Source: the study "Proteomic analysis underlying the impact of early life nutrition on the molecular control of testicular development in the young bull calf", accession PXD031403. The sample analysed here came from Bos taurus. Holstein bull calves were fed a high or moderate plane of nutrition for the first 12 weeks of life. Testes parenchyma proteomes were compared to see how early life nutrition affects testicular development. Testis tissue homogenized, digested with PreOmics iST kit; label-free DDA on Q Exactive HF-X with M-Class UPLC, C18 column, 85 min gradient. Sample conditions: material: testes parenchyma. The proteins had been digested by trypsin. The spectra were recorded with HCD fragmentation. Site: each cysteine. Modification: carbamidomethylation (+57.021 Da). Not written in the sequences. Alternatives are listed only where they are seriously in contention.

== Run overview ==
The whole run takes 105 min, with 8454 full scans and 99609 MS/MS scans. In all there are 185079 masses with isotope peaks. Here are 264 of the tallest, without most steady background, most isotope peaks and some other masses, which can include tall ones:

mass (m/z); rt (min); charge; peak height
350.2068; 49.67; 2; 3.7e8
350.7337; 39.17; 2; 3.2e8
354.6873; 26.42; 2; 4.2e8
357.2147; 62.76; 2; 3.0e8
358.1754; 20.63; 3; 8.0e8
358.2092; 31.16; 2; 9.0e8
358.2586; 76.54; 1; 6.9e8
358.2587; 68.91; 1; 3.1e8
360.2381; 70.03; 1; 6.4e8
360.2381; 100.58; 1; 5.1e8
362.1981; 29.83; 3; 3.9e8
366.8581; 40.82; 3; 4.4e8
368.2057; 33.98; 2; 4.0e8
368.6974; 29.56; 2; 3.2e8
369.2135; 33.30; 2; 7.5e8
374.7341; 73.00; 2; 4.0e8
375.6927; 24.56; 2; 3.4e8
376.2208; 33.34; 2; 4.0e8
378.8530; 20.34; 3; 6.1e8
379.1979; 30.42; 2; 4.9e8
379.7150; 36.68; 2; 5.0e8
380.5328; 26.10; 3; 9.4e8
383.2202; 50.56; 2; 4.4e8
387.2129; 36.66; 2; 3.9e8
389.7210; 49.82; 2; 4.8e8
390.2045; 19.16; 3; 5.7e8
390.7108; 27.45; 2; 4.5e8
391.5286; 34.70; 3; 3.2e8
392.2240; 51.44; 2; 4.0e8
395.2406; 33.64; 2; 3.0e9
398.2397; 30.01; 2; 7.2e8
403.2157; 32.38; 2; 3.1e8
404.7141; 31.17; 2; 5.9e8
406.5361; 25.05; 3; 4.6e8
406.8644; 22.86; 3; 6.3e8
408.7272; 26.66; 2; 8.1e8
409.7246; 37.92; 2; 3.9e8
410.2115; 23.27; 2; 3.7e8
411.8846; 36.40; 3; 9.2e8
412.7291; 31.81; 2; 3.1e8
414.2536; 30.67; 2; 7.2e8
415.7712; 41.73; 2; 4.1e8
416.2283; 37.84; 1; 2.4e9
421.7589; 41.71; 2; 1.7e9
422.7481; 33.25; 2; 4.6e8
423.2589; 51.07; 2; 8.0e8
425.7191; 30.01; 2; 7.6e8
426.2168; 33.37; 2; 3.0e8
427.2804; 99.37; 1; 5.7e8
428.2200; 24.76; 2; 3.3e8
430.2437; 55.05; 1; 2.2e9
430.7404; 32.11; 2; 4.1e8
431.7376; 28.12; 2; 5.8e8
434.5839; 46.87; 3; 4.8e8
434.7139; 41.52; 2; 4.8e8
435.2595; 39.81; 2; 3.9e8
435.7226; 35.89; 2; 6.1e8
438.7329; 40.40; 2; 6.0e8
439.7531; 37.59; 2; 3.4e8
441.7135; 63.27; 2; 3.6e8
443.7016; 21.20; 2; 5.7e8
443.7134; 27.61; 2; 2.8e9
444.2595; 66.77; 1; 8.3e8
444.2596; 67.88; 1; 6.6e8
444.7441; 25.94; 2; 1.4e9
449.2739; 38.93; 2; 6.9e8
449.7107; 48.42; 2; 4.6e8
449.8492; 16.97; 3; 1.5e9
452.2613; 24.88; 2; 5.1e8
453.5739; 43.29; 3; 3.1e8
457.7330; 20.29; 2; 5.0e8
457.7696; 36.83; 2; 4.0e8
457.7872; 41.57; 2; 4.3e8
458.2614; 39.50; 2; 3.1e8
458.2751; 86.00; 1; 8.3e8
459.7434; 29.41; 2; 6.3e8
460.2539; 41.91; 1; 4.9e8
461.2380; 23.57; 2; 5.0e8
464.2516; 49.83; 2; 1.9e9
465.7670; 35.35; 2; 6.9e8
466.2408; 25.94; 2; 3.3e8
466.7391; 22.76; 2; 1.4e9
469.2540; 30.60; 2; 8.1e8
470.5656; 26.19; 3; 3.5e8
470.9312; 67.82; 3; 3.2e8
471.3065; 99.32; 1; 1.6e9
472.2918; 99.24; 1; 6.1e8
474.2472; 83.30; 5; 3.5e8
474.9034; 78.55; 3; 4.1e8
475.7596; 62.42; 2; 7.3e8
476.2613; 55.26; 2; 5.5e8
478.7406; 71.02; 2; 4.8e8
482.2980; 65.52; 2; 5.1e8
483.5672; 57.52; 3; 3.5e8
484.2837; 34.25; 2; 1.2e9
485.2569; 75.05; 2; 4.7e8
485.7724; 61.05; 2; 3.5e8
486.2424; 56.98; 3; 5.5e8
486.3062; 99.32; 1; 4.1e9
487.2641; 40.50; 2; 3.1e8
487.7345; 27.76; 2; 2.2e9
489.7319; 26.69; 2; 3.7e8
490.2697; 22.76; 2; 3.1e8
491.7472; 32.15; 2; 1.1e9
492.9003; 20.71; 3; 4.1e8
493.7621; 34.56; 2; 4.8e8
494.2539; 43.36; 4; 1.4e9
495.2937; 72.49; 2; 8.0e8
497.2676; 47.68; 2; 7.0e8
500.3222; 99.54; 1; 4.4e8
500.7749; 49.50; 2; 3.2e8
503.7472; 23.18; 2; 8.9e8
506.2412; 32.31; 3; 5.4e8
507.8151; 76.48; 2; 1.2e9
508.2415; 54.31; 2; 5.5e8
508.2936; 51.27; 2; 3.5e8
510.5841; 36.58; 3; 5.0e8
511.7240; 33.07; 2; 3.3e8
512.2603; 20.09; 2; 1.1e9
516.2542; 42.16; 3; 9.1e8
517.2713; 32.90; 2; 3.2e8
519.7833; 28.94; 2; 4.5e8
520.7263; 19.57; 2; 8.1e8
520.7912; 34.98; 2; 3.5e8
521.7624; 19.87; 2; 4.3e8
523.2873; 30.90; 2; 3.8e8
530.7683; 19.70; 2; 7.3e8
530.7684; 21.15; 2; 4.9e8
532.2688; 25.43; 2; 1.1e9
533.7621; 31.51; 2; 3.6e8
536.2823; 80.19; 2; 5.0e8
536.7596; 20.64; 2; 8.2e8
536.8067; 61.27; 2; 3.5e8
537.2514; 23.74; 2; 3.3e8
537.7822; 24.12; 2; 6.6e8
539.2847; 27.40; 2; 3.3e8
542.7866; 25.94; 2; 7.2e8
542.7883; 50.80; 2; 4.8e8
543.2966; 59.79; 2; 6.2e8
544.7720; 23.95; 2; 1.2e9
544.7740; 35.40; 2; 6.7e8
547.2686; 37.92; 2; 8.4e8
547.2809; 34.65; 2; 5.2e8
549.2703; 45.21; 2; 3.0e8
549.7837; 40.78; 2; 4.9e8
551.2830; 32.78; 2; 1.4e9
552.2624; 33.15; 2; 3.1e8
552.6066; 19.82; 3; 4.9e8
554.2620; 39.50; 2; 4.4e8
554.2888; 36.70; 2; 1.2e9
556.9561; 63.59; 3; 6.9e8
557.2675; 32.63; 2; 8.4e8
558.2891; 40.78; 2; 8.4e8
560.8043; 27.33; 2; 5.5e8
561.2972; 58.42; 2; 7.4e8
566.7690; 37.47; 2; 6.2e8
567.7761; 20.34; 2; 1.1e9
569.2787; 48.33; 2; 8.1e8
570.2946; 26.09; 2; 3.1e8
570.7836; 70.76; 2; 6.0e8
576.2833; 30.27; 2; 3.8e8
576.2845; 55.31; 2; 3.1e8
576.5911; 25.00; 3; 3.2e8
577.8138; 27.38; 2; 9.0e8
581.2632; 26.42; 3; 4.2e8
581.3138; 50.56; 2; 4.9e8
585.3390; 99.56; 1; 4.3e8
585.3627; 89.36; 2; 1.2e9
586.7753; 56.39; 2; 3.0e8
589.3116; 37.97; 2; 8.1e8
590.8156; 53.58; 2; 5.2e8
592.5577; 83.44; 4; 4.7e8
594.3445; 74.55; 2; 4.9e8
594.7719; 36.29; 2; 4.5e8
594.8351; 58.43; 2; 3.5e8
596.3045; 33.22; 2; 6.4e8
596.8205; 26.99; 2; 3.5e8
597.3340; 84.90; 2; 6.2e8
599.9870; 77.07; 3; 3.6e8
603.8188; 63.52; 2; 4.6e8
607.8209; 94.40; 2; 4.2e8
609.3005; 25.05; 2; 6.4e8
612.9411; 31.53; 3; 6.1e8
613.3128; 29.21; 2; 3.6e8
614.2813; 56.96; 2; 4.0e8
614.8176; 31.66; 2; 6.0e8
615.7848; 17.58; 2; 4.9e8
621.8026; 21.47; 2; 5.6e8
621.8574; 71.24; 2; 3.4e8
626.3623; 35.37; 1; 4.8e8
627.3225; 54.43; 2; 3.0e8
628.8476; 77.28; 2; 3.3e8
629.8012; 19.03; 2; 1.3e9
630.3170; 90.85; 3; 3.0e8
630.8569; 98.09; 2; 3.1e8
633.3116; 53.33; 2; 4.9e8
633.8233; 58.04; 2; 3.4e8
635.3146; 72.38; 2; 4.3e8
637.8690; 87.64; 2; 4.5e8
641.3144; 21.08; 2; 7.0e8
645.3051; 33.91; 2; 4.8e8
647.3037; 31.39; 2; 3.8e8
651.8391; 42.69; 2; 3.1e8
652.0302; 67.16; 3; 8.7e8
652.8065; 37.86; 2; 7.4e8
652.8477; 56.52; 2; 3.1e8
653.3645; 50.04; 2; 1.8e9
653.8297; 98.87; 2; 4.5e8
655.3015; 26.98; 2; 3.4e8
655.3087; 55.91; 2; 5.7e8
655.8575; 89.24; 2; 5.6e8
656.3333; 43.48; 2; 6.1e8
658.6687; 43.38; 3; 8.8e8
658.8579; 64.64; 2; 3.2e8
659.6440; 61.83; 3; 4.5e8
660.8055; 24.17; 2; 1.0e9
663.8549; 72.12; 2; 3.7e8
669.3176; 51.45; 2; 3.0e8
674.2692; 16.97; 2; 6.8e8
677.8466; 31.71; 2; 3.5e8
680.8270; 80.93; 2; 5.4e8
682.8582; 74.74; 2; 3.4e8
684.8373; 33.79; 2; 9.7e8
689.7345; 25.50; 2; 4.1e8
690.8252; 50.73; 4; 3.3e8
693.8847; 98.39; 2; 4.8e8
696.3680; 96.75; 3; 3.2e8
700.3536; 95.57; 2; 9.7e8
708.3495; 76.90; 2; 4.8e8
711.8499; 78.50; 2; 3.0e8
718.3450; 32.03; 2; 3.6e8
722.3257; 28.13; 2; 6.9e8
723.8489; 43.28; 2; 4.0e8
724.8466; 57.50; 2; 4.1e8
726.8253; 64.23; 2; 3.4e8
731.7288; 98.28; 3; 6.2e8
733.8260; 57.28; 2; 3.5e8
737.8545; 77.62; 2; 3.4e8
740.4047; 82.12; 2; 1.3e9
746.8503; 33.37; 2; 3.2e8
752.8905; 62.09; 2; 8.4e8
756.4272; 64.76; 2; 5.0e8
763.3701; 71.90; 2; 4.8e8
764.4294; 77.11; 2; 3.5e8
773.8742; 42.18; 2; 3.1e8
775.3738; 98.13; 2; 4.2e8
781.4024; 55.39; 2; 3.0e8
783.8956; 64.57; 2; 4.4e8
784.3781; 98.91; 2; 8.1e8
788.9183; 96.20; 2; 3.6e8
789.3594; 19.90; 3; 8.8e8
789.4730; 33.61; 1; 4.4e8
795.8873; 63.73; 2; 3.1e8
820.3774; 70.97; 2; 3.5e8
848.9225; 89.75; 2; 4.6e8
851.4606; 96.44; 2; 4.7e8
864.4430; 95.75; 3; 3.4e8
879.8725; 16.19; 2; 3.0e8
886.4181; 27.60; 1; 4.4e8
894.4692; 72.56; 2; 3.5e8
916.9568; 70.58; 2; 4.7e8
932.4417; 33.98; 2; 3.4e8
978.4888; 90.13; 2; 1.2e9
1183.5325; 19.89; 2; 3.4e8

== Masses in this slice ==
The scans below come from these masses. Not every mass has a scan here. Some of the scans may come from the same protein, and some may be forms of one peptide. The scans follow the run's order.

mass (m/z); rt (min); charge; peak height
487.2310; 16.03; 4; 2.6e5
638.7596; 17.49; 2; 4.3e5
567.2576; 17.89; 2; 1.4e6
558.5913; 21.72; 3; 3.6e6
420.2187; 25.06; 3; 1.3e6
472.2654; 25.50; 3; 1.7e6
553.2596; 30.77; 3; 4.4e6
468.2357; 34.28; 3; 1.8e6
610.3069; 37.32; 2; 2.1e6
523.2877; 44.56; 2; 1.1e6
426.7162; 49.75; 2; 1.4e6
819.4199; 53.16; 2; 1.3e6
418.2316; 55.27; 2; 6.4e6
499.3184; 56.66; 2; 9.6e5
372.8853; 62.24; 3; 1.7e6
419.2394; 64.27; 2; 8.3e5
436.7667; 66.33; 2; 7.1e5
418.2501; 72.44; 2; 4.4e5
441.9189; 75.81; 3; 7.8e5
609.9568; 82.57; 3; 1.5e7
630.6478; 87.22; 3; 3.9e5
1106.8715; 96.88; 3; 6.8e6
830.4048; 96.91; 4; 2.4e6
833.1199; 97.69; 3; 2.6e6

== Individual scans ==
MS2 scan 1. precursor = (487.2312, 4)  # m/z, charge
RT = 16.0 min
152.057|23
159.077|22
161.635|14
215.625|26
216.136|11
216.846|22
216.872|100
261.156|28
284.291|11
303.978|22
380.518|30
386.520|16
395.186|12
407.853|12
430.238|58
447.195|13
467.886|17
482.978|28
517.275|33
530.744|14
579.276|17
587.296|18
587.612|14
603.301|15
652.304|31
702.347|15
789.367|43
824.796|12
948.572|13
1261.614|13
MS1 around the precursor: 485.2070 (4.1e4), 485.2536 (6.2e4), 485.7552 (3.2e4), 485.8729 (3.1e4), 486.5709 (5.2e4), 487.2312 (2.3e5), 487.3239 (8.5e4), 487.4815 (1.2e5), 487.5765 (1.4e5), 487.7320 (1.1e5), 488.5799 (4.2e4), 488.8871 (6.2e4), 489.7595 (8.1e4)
Hits:
- DAPRPDHPPHDGHSPASR 90%
Assignments:
y4	430.238
y4++	215.625
y5 +S	517.275
y10++	530.744
y11++ +P	579.276
y11+++	386.520
b6	652.304
b7 +H	789.367
b7++	395.186
a2	159.077
parent-NH3++++	482.978
PDHP internal	447.195
PRPDH internal	603.301

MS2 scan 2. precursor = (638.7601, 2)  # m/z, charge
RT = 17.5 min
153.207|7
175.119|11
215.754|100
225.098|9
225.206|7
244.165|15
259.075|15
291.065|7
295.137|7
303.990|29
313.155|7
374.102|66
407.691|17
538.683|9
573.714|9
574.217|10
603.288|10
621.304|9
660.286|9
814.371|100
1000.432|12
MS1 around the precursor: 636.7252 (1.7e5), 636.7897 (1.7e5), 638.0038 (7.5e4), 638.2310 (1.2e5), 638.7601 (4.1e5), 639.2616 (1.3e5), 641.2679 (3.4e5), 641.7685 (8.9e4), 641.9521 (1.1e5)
Hits:
- EM(ox)DAPGGPSEDR 85%
Assignments:
y1 +R	175.119
y6	660.286
y8 +PG	814.371
y8++	407.691
y10 +DA	1000.432
b2-H2O	259.075
b3-H2O	374.102

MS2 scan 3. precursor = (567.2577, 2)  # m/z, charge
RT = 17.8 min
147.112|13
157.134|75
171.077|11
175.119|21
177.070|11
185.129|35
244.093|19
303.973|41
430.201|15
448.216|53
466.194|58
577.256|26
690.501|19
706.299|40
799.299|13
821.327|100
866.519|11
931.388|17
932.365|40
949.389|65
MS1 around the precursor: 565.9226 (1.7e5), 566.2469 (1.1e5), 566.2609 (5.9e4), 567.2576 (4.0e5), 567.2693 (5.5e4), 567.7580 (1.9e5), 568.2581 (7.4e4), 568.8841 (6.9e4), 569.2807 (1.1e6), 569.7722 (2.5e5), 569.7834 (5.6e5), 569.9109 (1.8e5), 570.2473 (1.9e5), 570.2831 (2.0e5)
Hits:
- ALQDEEGSER 99%
Assignments:
y1 +R	175.119
y4 +GSE	448.216
y5 +E	577.256
y6 +E	706.299
y7 +D	821.327
y8 +Q	949.389
b2 +AL	185.129
y4-H2O	430.201
y8-NH3	932.365
y8-H2O++	466.194
a2	157.134
QD internal	244.093

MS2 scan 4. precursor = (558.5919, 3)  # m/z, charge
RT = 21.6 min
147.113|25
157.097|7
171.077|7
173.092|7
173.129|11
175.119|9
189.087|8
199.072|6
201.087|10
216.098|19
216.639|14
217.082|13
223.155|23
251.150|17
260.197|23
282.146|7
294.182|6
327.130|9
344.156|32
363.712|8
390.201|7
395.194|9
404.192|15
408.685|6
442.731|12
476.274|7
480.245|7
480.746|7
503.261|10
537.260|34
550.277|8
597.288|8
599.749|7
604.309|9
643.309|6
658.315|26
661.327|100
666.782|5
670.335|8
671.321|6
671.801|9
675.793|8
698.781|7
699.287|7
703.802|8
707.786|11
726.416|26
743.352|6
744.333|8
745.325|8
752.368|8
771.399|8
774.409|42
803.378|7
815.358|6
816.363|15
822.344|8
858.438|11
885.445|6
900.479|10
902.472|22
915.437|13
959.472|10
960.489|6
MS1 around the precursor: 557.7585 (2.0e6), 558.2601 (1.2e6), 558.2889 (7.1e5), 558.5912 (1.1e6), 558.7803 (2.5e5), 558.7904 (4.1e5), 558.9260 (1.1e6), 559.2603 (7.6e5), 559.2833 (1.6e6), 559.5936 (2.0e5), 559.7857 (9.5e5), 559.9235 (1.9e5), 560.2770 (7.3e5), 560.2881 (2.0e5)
Hits:
- HIQQYHM(ox)EDSEIK 99%
Assignments:
y1 +K	147.113
y2 +I	260.197
y4 +SE	476.274
b2 +HI	251.150
b5 +QQY	670.335
b6++ +H	404.192
b9++ +M(ox)ED	599.749
b11++ +SE	707.786
y7-CH4SO	803.378
y11-NH3++	703.802
b6-H2O++	395.194
b11-H2O++	698.781
b11-NH3++	699.287
a2	223.155
parent-CH4SO+++	537.260
Probable co-eluting peptide: TNQIGTVNDR (2+), giving y1 175.119, b2 216.098, b3 344.156, y4 503.261, y5 604.309, y6 661.327, y7 774.409, y8 902.472

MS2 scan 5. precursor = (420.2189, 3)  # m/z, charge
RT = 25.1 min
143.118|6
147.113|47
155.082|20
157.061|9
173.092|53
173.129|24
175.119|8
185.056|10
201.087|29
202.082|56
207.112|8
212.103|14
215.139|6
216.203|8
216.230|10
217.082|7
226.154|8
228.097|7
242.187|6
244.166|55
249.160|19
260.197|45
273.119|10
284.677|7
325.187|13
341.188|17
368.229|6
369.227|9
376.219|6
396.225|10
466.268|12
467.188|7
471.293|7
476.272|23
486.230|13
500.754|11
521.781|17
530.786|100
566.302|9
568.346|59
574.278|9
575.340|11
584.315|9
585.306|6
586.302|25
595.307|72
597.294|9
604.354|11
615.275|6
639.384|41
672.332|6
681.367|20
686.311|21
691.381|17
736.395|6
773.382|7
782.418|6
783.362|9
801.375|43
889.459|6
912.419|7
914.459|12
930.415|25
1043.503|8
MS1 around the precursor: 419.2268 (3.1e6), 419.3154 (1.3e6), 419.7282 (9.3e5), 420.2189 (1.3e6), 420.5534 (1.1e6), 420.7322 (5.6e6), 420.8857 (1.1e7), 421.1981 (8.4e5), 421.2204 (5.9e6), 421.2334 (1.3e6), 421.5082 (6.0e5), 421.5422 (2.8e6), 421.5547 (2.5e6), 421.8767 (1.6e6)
Hits:
- YLAETPGAATHK 90%
Assignments:
y1 +K	147.113
y6	584.315
y7 +P	681.367
y7++	341.188
y8 +T	782.418
y6-H2O	566.302
a2	249.160
Probable co-eluting peptide: SNAPNIPK (2+), giving b2 202.082, y2 244.166, b3 273.119, y4 471.293, y5 568.346, y6 639.384

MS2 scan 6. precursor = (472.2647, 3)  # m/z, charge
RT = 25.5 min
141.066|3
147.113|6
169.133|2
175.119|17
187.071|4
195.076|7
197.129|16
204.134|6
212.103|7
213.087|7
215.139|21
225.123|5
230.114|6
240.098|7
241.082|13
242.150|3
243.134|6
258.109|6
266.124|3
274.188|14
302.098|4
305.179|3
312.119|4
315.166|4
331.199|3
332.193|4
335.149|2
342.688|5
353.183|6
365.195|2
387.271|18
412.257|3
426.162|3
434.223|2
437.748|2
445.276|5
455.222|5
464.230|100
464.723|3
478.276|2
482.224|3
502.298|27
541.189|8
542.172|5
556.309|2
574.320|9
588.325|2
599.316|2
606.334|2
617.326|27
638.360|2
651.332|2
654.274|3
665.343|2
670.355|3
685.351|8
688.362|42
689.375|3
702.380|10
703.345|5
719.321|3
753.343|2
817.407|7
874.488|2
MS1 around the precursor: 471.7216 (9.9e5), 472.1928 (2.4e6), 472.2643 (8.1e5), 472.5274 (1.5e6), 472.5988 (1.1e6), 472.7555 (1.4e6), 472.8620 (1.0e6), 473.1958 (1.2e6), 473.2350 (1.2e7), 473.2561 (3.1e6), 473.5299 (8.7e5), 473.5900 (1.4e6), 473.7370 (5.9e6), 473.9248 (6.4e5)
Hits:
- HQVIQTVHPVEK 90%
Assignments:
y1 +K	147.113
b2 +HQ	266.124
b3 +V	365.195
b4 +I	478.276
b5 +Q	606.334
b5-H2O	588.325
b6-H2O	689.375

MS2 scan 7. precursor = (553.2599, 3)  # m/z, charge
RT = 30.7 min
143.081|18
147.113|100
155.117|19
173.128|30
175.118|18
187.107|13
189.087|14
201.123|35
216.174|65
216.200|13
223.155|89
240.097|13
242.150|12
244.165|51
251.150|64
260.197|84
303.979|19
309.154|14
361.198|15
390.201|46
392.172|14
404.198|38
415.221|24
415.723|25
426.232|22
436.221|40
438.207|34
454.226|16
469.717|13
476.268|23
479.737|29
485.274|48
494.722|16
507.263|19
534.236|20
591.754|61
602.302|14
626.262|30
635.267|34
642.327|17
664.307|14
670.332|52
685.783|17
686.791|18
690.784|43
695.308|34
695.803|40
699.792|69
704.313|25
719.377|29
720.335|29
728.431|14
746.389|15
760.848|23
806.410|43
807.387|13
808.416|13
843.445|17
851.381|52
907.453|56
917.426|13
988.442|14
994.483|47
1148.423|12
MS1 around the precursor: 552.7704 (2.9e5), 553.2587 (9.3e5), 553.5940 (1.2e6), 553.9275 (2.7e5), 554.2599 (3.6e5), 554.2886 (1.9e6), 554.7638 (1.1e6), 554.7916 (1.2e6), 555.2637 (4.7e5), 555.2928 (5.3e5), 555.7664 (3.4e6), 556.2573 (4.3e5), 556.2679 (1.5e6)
Relative to scan 4, the neutral mass is about 16.00 Da lighter. Recurring here: scan 4's b2, b5, b6++, y1, y2 and y4. Shifted by that mass, divided by the ion's charge: scan 4's b9++ to 591.754, b11++ to 699.792.
Hits:
- HIQQYHMEDSEIK 99%
Assignments:
y1 +K	147.113
y2 +I	260.197
y4 +SE	476.268
y6 +ED	720.335
y7 +M	851.381
y8 +H	988.442
y8++	494.722
y11++ +QQY	704.313
y12++ +I	760.848
b2 +HI	251.150
b4 +QQ	507.263
b5 +Y	670.332
b6 +H	807.387
b6++	404.198
b7++ +M	469.717
b8++ +E	534.236
b9++ +D	591.754
b10++ +S	635.267
b11++ +E	699.792
y11-H2O++	695.308
y11-NH3++	695.803
b3-H2O	361.198
b10-H2O++	626.262
b11-H2O++	690.784
a2	223.155
IQ internal	242.150

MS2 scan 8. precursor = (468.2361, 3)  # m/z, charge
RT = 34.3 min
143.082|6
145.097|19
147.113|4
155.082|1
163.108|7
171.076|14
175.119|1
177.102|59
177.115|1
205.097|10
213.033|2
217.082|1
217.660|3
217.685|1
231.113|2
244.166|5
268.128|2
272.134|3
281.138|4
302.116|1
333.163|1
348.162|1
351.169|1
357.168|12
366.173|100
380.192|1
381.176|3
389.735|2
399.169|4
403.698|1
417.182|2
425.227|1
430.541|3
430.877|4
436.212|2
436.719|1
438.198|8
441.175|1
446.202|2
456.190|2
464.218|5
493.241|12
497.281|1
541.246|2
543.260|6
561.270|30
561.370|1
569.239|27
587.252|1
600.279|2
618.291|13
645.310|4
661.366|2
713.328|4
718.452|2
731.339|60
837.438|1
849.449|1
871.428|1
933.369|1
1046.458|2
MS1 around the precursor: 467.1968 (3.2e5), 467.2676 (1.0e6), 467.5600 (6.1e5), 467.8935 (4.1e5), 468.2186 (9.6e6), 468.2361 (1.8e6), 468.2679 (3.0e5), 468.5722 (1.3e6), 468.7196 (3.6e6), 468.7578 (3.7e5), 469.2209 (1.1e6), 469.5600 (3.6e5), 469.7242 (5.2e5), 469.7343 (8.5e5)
Hits:
- IPNDNPEEHIPK 90%
Assignments:
y1 +K	147.113
y2 +P	244.166
y7	849.449
y7++	425.227
y11++	645.310
y11+++	430.541
b9	1046.458
y11+++ isotope	430.877

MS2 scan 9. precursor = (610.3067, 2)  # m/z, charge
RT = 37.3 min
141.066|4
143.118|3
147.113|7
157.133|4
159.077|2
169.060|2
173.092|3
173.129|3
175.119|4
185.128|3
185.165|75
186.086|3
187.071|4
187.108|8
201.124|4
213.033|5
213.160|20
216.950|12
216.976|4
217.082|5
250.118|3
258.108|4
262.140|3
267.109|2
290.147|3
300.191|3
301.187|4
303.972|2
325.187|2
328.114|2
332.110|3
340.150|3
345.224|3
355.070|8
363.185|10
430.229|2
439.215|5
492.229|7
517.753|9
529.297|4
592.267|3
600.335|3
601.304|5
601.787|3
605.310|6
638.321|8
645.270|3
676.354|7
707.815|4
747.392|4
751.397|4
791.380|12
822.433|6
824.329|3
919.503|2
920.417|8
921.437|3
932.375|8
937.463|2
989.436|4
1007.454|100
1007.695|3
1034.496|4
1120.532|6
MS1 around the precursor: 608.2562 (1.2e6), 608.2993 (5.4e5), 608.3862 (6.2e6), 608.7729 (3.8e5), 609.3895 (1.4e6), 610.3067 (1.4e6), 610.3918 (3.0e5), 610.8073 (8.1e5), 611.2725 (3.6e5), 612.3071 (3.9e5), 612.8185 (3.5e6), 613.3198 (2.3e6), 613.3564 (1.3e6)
Hits:
- VISEDALESEK 99%
Assignments:
y1 +K	147.113
y3 +SE	363.185
y4 +E	492.229
y5 +L	605.310
y6 +A	676.354
y7 +D	791.380
y8 +E	920.417
y9 +S	1007.454
y10 +I	1120.532
b2 +VI	213.160
b3 +S	300.191
y9-H2O	989.436
a2	185.165
parent-H2O++	601.304
parent-NH3++	601.787
AL-CO internal	157.133
DA-CO internal	159.077
IS-CO internal	173.129
AL internal	185.128
DA internal	187.071
IS internal	201.124
SE internal	217.082
SED internal	332.110

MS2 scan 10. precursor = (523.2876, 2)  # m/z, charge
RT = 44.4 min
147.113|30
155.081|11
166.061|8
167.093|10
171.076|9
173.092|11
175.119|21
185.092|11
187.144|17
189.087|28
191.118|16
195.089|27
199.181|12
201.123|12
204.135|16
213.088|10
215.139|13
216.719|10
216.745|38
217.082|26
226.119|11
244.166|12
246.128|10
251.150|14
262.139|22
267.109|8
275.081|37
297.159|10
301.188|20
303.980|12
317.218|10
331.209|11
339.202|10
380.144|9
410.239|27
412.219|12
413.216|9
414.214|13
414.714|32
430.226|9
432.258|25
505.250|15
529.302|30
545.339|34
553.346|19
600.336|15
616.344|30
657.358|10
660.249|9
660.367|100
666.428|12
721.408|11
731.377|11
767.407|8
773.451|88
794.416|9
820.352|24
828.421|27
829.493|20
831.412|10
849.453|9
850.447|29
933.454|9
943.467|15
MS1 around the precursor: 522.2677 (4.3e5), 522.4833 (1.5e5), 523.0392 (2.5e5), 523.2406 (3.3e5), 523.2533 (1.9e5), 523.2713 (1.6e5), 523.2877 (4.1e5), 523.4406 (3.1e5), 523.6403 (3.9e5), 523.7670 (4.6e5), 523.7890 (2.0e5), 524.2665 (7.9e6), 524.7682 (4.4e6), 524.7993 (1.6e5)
Hits:
- SEYIHVLGK 90%
Assignments:
y1 +K	147.113
y2 +G	204.135
y3 +L	317.218
y5 +HV	553.346
y6 +I	666.428
y7 +Y	829.493
b2 +SE	217.082
b3 +Y	380.144
a2	189.087
Probable co-eluting peptide: NCIDITGVR (2+), giving y1 175.119, b2 275.081, y3 331.209, y4 432.258, y5 545.339, y6 660.367, y7 773.451

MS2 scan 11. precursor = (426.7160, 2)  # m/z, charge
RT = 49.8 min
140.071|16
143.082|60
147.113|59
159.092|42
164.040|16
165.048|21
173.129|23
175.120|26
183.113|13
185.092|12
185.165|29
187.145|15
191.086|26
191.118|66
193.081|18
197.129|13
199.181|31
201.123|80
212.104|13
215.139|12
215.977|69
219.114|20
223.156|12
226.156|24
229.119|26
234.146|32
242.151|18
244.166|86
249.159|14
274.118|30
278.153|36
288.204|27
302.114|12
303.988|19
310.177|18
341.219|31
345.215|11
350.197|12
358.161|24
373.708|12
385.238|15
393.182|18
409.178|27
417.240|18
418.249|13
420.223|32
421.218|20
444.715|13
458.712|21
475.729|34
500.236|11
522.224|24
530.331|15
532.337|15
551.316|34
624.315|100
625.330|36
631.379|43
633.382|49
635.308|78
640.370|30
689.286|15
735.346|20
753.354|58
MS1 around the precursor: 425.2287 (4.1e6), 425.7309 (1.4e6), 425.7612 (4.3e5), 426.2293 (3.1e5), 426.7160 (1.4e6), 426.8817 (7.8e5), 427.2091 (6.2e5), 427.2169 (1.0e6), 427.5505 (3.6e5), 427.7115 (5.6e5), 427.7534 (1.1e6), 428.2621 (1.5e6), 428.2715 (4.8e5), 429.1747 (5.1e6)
Hits:
- VEGFWSK 98%
Assignments:
y1 +K	147.113
y2 +S	234.146
y3 +W	420.223
y5 +GF	624.315
y6 +E	753.354
b2 +VE	229.119
y6-H2O	735.346
a2	201.123
W immonium	159.092

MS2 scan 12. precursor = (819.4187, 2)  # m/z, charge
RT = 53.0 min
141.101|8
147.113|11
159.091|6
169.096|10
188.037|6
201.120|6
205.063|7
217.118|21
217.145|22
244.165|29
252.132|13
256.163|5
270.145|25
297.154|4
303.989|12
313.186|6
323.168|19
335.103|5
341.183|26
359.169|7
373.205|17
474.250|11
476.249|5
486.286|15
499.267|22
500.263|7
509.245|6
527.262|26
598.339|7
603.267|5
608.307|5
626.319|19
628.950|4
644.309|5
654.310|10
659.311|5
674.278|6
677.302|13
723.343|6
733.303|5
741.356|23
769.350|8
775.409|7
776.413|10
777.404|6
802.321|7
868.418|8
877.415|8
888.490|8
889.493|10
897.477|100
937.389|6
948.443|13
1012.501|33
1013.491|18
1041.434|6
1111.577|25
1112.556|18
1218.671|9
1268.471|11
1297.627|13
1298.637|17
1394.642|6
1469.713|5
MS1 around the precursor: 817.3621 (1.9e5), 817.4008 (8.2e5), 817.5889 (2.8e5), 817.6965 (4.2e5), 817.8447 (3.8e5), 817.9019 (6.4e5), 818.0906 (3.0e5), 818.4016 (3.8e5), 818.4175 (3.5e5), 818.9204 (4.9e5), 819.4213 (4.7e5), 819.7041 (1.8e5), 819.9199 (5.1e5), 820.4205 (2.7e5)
Hits:
- PATAWVDPGGGASVQPK 99%
Assignments:
y1 +K	147.113
y2 +P	244.165
y10	897.477
y11 +D	1012.501
y12 +V	1111.577
y15 +TAW	1469.713
b2 +PA	169.096
b3 +T	270.145
b4 +A	341.183
b5 +W	527.262
b6 +V	626.319
b7 +D	741.356
b15	1394.642
b3-H2O	252.132
b4-H2O	323.168
b5-H2O	509.245
b6-H2O	608.307
b7-H2O	723.343
b9-H2O	877.415
a2	141.101
a4	313.186
a5	499.267
TAW internal	359.169
W immonium	159.091

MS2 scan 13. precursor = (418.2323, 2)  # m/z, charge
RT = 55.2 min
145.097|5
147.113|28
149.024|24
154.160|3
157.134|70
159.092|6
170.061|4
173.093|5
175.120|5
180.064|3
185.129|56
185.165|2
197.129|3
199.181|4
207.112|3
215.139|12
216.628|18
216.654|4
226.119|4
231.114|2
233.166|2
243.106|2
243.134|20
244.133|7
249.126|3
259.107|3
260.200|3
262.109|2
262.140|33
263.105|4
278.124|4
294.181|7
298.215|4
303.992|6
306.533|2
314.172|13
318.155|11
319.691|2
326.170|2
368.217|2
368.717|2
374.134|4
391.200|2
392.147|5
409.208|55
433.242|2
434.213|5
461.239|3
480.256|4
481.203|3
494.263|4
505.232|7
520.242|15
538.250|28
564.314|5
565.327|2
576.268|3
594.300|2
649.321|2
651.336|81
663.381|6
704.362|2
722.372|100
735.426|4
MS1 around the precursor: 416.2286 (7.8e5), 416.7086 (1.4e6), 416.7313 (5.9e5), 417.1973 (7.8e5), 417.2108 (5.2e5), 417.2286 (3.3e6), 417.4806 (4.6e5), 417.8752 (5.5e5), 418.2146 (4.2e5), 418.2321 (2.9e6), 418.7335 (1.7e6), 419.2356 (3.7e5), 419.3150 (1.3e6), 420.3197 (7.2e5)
Hits:
- IALEFDK 99%
Assignments:
y1 +K	147.113
y2 +D	262.140
y3 +F	409.208
y4 +E	538.250
y5 +L	651.336
y5++	326.170
y6 +A	722.372
b2 +IA	185.129
b3 +L	298.215
y3-H2O	391.200
y4-H2O	520.242
y6-H2O	704.362
a2	157.134
LE-CO internal	215.139
LE internal	243.134
ALE internal	314.172
EFD-H2O internal	374.134
EFD internal	392.147
ALEF internal	461.239
LEFD internal	505.232

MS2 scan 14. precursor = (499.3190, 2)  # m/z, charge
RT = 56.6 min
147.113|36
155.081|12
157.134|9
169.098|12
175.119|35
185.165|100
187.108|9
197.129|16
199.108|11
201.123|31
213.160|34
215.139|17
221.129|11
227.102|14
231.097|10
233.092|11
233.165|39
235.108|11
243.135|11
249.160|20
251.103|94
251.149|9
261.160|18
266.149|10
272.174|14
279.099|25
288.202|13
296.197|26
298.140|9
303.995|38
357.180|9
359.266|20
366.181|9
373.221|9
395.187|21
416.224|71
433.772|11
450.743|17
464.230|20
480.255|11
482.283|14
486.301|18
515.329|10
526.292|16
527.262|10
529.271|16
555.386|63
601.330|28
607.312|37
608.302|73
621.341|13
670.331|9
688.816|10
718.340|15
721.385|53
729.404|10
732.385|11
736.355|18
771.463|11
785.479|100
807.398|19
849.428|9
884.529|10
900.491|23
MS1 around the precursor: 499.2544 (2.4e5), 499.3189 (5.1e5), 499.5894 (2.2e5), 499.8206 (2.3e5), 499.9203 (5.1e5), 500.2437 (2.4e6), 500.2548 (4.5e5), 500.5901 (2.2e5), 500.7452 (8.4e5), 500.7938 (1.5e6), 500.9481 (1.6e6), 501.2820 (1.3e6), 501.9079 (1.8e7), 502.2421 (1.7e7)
Hits:
- LVTEPVVLK 65%
Assignments:
y1 +K	147.113
y3 +VL	359.266
y5 +PV	555.386
y7 +TE	785.479
b2 +LV	213.160
y8-H2O++	433.772
b3-H2O	296.197
a2	185.165

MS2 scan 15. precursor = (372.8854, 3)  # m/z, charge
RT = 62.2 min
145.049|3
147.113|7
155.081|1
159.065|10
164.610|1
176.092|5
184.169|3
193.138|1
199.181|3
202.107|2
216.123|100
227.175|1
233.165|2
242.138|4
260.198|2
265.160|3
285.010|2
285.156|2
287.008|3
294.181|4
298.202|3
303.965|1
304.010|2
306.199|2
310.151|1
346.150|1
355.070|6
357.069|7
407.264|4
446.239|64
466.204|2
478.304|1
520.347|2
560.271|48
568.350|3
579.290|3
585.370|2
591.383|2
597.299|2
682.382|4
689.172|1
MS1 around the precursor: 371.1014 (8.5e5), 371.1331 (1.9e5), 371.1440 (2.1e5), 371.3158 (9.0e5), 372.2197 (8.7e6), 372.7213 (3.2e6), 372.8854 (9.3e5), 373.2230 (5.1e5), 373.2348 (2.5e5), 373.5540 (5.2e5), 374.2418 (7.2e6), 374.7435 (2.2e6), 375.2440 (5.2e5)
Hits:
- TAHSSLLLFK 90%
Assignments:
y1 +K	147.113
y2 +F	294.181
y3 +L	407.264
y4 +L	520.347
b3 +TAH	310.151
b6 +SSL	597.299
b2-H2O	155.081
b5-H2O	466.204
b6-H2O	579.290

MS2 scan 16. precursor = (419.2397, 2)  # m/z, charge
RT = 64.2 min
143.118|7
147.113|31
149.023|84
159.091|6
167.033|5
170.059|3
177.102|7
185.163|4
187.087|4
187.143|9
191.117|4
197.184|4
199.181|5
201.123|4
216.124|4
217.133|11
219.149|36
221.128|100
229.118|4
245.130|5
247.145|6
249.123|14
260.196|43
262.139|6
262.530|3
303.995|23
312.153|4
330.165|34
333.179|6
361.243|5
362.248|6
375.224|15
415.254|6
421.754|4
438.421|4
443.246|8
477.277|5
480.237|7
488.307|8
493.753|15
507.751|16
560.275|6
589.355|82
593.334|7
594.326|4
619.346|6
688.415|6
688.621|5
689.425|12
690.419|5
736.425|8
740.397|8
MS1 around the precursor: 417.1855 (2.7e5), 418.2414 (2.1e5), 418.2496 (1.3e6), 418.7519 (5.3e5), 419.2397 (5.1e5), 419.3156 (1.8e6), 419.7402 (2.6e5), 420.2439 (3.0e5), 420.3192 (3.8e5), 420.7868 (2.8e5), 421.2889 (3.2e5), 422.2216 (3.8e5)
Hits:
- TFTLDIK 99%
Assignments:
y1 +K	147.113
y2 +I	260.196
y3 +D	375.224
y4 +L	488.307
y5 +T	589.355
y6 +F	736.425
b2 +TF	249.123
b5-H2O	560.275
a2	221.128
LD-CO internal	201.123
LD internal	229.118
TLD-H2O internal	312.153
TLD internal	330.165

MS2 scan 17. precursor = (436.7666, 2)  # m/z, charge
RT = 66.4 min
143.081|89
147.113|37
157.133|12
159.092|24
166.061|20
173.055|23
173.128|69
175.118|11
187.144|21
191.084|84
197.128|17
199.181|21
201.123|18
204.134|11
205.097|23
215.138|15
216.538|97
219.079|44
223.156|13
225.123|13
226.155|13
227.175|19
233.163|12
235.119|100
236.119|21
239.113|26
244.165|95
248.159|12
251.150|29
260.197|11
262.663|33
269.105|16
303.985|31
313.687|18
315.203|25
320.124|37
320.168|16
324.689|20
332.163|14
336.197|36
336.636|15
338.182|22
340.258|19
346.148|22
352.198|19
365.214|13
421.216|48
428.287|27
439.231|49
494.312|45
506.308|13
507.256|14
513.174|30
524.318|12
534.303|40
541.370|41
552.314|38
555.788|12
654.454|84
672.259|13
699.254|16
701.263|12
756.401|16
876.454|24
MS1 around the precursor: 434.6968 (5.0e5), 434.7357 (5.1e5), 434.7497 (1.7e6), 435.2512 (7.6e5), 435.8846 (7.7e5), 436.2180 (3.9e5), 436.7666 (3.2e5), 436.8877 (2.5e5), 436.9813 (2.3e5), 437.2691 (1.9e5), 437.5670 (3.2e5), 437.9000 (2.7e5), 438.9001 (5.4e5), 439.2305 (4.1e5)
Hits:
- SMLLLAPK 99%
Assignments:
y1 +K	147.113
y2 +P	244.165
y3 +A	315.203
y4 +L	428.287
y5 +L	541.370
y6 +L	654.454
b2 +SM	219.079
b3 +L	332.163
y2-H2O	226.155
a2	191.084
LLL internal	340.258

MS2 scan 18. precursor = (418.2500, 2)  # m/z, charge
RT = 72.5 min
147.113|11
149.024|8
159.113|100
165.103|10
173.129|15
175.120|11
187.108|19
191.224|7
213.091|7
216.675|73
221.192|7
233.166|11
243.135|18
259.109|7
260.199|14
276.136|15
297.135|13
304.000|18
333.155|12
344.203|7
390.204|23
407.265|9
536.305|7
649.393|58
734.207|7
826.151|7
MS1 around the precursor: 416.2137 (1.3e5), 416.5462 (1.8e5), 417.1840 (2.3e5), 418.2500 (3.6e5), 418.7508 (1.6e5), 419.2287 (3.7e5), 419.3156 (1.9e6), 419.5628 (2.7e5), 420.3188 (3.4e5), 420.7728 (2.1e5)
Hits:
- SVLEFIK 99%
Assignments:
y1 +K	147.113
y2 +I	260.199
y3 +F	407.265
y4 +E	536.305
y5 +L	649.393
b2 +SV	187.108
a2	159.113
LE internal	243.135
LEF internal	390.204

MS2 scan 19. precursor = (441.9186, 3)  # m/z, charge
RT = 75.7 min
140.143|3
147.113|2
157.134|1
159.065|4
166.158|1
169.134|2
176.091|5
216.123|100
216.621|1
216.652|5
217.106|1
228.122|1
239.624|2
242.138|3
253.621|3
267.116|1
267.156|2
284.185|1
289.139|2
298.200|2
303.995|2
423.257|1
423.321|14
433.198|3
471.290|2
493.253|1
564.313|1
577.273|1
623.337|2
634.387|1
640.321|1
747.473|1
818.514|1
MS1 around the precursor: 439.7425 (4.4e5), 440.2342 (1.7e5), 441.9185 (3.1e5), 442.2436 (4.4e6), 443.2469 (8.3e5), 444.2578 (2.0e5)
Hits:
- PVDGHALAIFGVK 80%
Assignments:
y1 +K	147.113
y6	634.387
y7 +L	747.473
y8 +A	818.514
y11++ +DGH	564.313
b5++	253.621
b6 +A	577.273
b6++	289.139
a2	169.134

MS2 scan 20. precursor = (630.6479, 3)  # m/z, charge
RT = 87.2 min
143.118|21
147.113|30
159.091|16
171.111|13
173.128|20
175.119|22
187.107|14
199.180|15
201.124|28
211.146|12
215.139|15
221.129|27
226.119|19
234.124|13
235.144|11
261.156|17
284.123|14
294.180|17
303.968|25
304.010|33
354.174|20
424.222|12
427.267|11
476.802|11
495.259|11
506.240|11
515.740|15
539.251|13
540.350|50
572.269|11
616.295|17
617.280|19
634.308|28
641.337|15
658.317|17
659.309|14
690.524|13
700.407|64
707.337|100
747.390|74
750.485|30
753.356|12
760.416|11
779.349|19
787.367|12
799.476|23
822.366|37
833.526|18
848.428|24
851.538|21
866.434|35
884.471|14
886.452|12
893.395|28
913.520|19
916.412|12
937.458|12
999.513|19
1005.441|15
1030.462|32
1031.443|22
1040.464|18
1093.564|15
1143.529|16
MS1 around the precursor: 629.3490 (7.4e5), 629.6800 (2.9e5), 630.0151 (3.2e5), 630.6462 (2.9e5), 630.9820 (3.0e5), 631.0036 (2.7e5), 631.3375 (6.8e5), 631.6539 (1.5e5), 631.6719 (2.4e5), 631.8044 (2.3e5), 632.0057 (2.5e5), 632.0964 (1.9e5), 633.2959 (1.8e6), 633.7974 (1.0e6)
Hits:
- AGMERELENIIQETEK 90%
Assignments:
y1 +K	147.113
y4 +ETE	506.240
y5 +Q	634.308
y6 +I	747.390
b7	787.367
b8 +E	916.412
b9 +N	1030.462
b9++	515.740
b10 +I	1143.529
b10++	572.269
y5-H2O	616.295
y5-NH3	617.280
Probable co-eluting peptide: KQGLLPLTFADPADYNK (3+), giving y2 261.156, b4 427.267, b5 540.350, y6 707.337, b7 750.485, y8 893.395, y9 1040.464

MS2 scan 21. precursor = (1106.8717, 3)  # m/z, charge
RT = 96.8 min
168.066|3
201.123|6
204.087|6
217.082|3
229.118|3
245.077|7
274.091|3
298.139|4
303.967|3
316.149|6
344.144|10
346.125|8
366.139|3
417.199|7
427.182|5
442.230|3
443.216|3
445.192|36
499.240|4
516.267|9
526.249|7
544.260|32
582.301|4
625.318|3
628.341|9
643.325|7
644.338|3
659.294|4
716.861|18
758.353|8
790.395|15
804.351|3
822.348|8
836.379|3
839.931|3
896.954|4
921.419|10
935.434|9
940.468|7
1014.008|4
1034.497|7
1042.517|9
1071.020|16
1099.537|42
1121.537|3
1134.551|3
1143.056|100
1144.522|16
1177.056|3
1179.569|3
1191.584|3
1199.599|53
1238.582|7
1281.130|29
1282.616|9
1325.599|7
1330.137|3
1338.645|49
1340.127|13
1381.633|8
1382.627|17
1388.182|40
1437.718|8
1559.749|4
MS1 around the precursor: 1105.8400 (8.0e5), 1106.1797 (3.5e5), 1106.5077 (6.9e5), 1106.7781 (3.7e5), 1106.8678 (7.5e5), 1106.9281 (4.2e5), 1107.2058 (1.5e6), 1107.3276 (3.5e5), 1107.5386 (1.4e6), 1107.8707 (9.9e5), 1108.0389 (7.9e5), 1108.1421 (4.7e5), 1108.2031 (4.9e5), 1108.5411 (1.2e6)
Hits:
- VTDEVVDYISGGGFSNVFPRPSYQEEAVTR 99%
Assignments:
y10	1179.569
y12++ +PR	716.861
y13++ +F	790.395
y14++ +V	839.931
y15++ +N	896.954
y16++ +S	940.468
y17++ +F	1014.008
y18++ +G	1042.517
y19++ +G	1071.020
y20++ +G	1099.537
y21++ +S	1143.056
y22++ +I	1199.599
y23++ +Y	1281.130
y24++ +D	1338.645
y25++ +V	1388.182
y26++ +V	1437.718
y28++ +DE	1559.749
b2 +VT	201.123
b3 +D	316.149
b4 +E	445.192
b5 +V	544.260
b6 +V	643.325
b7 +D	758.353
b8 +Y	921.419
b9 +I	1034.497
b10 +S	1121.537
y21-NH3++	1134.551
y24-NH3++	1330.137
b3-H2O	298.139
b4-H2O	427.182
b5-H2O	526.249
b6-H2O	625.318
a4	417.199
a5	516.267
TD internal	217.082
EV internal	229.118
DE internal	245.077
DEV internal	344.144
TDE internal	346.125
DEVV internal	443.216

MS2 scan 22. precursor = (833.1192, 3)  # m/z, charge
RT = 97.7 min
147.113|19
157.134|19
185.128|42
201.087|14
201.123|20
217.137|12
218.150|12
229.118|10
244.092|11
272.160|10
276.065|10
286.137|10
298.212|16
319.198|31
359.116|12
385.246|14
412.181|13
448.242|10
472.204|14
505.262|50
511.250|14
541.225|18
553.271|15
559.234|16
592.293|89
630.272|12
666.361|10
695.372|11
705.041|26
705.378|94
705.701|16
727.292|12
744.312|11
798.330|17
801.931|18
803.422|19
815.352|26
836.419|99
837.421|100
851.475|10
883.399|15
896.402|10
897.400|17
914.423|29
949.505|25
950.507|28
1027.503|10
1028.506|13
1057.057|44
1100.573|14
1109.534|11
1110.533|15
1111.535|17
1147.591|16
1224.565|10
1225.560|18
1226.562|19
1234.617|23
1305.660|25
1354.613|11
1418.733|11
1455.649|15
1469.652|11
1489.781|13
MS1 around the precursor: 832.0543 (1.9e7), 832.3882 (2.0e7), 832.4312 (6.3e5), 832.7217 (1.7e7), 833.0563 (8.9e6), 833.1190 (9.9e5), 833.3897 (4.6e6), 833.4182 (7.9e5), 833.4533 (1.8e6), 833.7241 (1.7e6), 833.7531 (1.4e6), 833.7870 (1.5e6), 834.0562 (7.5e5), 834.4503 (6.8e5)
Hits:
- LALSPDAQVLALASGSSIHLYNTR 99%
Assignments:
y4	553.271
y5 +L	666.361
y6 +H	803.422
y10	1147.591
y11 +S	1234.617
y12 +A	1305.660
y13 +L	1418.733
y14 +A	1489.781
y15++ +L	801.931
y16++ +V	851.475
y20++	1057.057
y21++ +S	1100.573
b2 +LA	185.128
b3 +L	298.212
b4 +S	385.246
a2	157.134
ALS internal	272.160
PDAQ internal	412.181
PDAQV internal	511.250
Probable co-eluting peptide: AEGSDVANAVLDGADCIMLSGETAK (3+), giving y1 147.113, b2 201.087, y2 218.150, y3 319.198, y4 448.242, y5 505.262, b6 559.234, y6 592.293, b7 630.272, y7 705.378, b8 744.312, b9 815.352, y8 836.419, b10 914.423, y9 949.505, b11 1027.503, y10 1109.534, y11 1224.565

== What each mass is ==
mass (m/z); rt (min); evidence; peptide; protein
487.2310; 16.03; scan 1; DAPRPDHPPHDGHSPASR; WDR33
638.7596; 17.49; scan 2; EM(ox)DAPGGPSEDR; WDR33
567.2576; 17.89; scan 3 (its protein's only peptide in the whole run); ALQDEEGSER; TMEM176B (rests on one peptide)
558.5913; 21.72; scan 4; HIQQYHM(ox)EDSEIK; OS9
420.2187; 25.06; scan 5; YLAETPGAATHK; KIAA1671 (E1BC55)
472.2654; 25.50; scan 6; HQVIQTVHPVEK; ADNP
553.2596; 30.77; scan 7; HIQQYHMEDSEIK; OS9
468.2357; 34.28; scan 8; IPNDNPEEHIPK; ADNP
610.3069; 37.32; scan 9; VISEDALESEK; ADNP
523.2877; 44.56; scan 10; SEYIHVLGK; Complement C3 (E1B805)
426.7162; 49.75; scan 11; VEGFWSK; ADNP
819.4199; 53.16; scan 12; PATAWVDPGGGASVQPK; KIAA1671 (E1BC55)
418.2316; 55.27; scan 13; IALEFDK; LACTB
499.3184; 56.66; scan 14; LVTEPVVLK (uncertain); KIF1C, if the peptide is right
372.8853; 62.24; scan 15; TAHSSLLLFK; SPRYD4
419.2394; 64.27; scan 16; TFTLDIK; Complement C3 (E1B805)
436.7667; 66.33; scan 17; SMLLLAPK; SCYL1
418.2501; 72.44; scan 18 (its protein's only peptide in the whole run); SVLEFIK; CLEC12A (rests on one peptide)
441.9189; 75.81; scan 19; PVDGHALAIFGVK (uncertain); Complement C3 (E1B805), if the peptide is right
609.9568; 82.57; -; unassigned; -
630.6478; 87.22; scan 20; AGMERELENIIQETEK; OS9
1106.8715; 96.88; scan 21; VTDEVVDYISGGGFSNVFPRPSYQEEAVTR; TPP1
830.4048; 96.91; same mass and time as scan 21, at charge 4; VTDEVVDYISGGGFSNVFPRPSYQEEAVTR; TPP1
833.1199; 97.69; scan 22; LALSPDAQVLALASGSSIHLYNTR; TBL2

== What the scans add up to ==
- Scans 1 and 2: 2 peptides of pre-mRNA 3' end processing protein WDR33 (WDR33, E1BCT7). These scans cover residues 1197-1214 and 1246-1257 of its 1336 residues.
- Scans 4, 7 and 20: 2 peptides of Protein OS-9 (OS9, Q3MHX6). These scans cover residues 127-139 and 458-473 of its 667 residues.
- Scans 5 and 12: 2 peptides of KIAA1671 (KIAA1671, E1BC55). These scans cover residues 1268-1279 and 1340-1356 of its 1800 residues.
- Scans 6, 8, 9 and 11: 4 peptides of Activity-dependent neuroprotector homeobox protein (ADNP, E1BCZ9). These scans cover residues 647-658, 903-925 and 1036-1042 of its 1102 residues.
- Scans 10 and 16: 2 peptides of Complement C3 (LOC528040, E1B805). These scans cover residues 169-175 and 1618-1626 of its 1662 residues. Scan 19 may belong here too.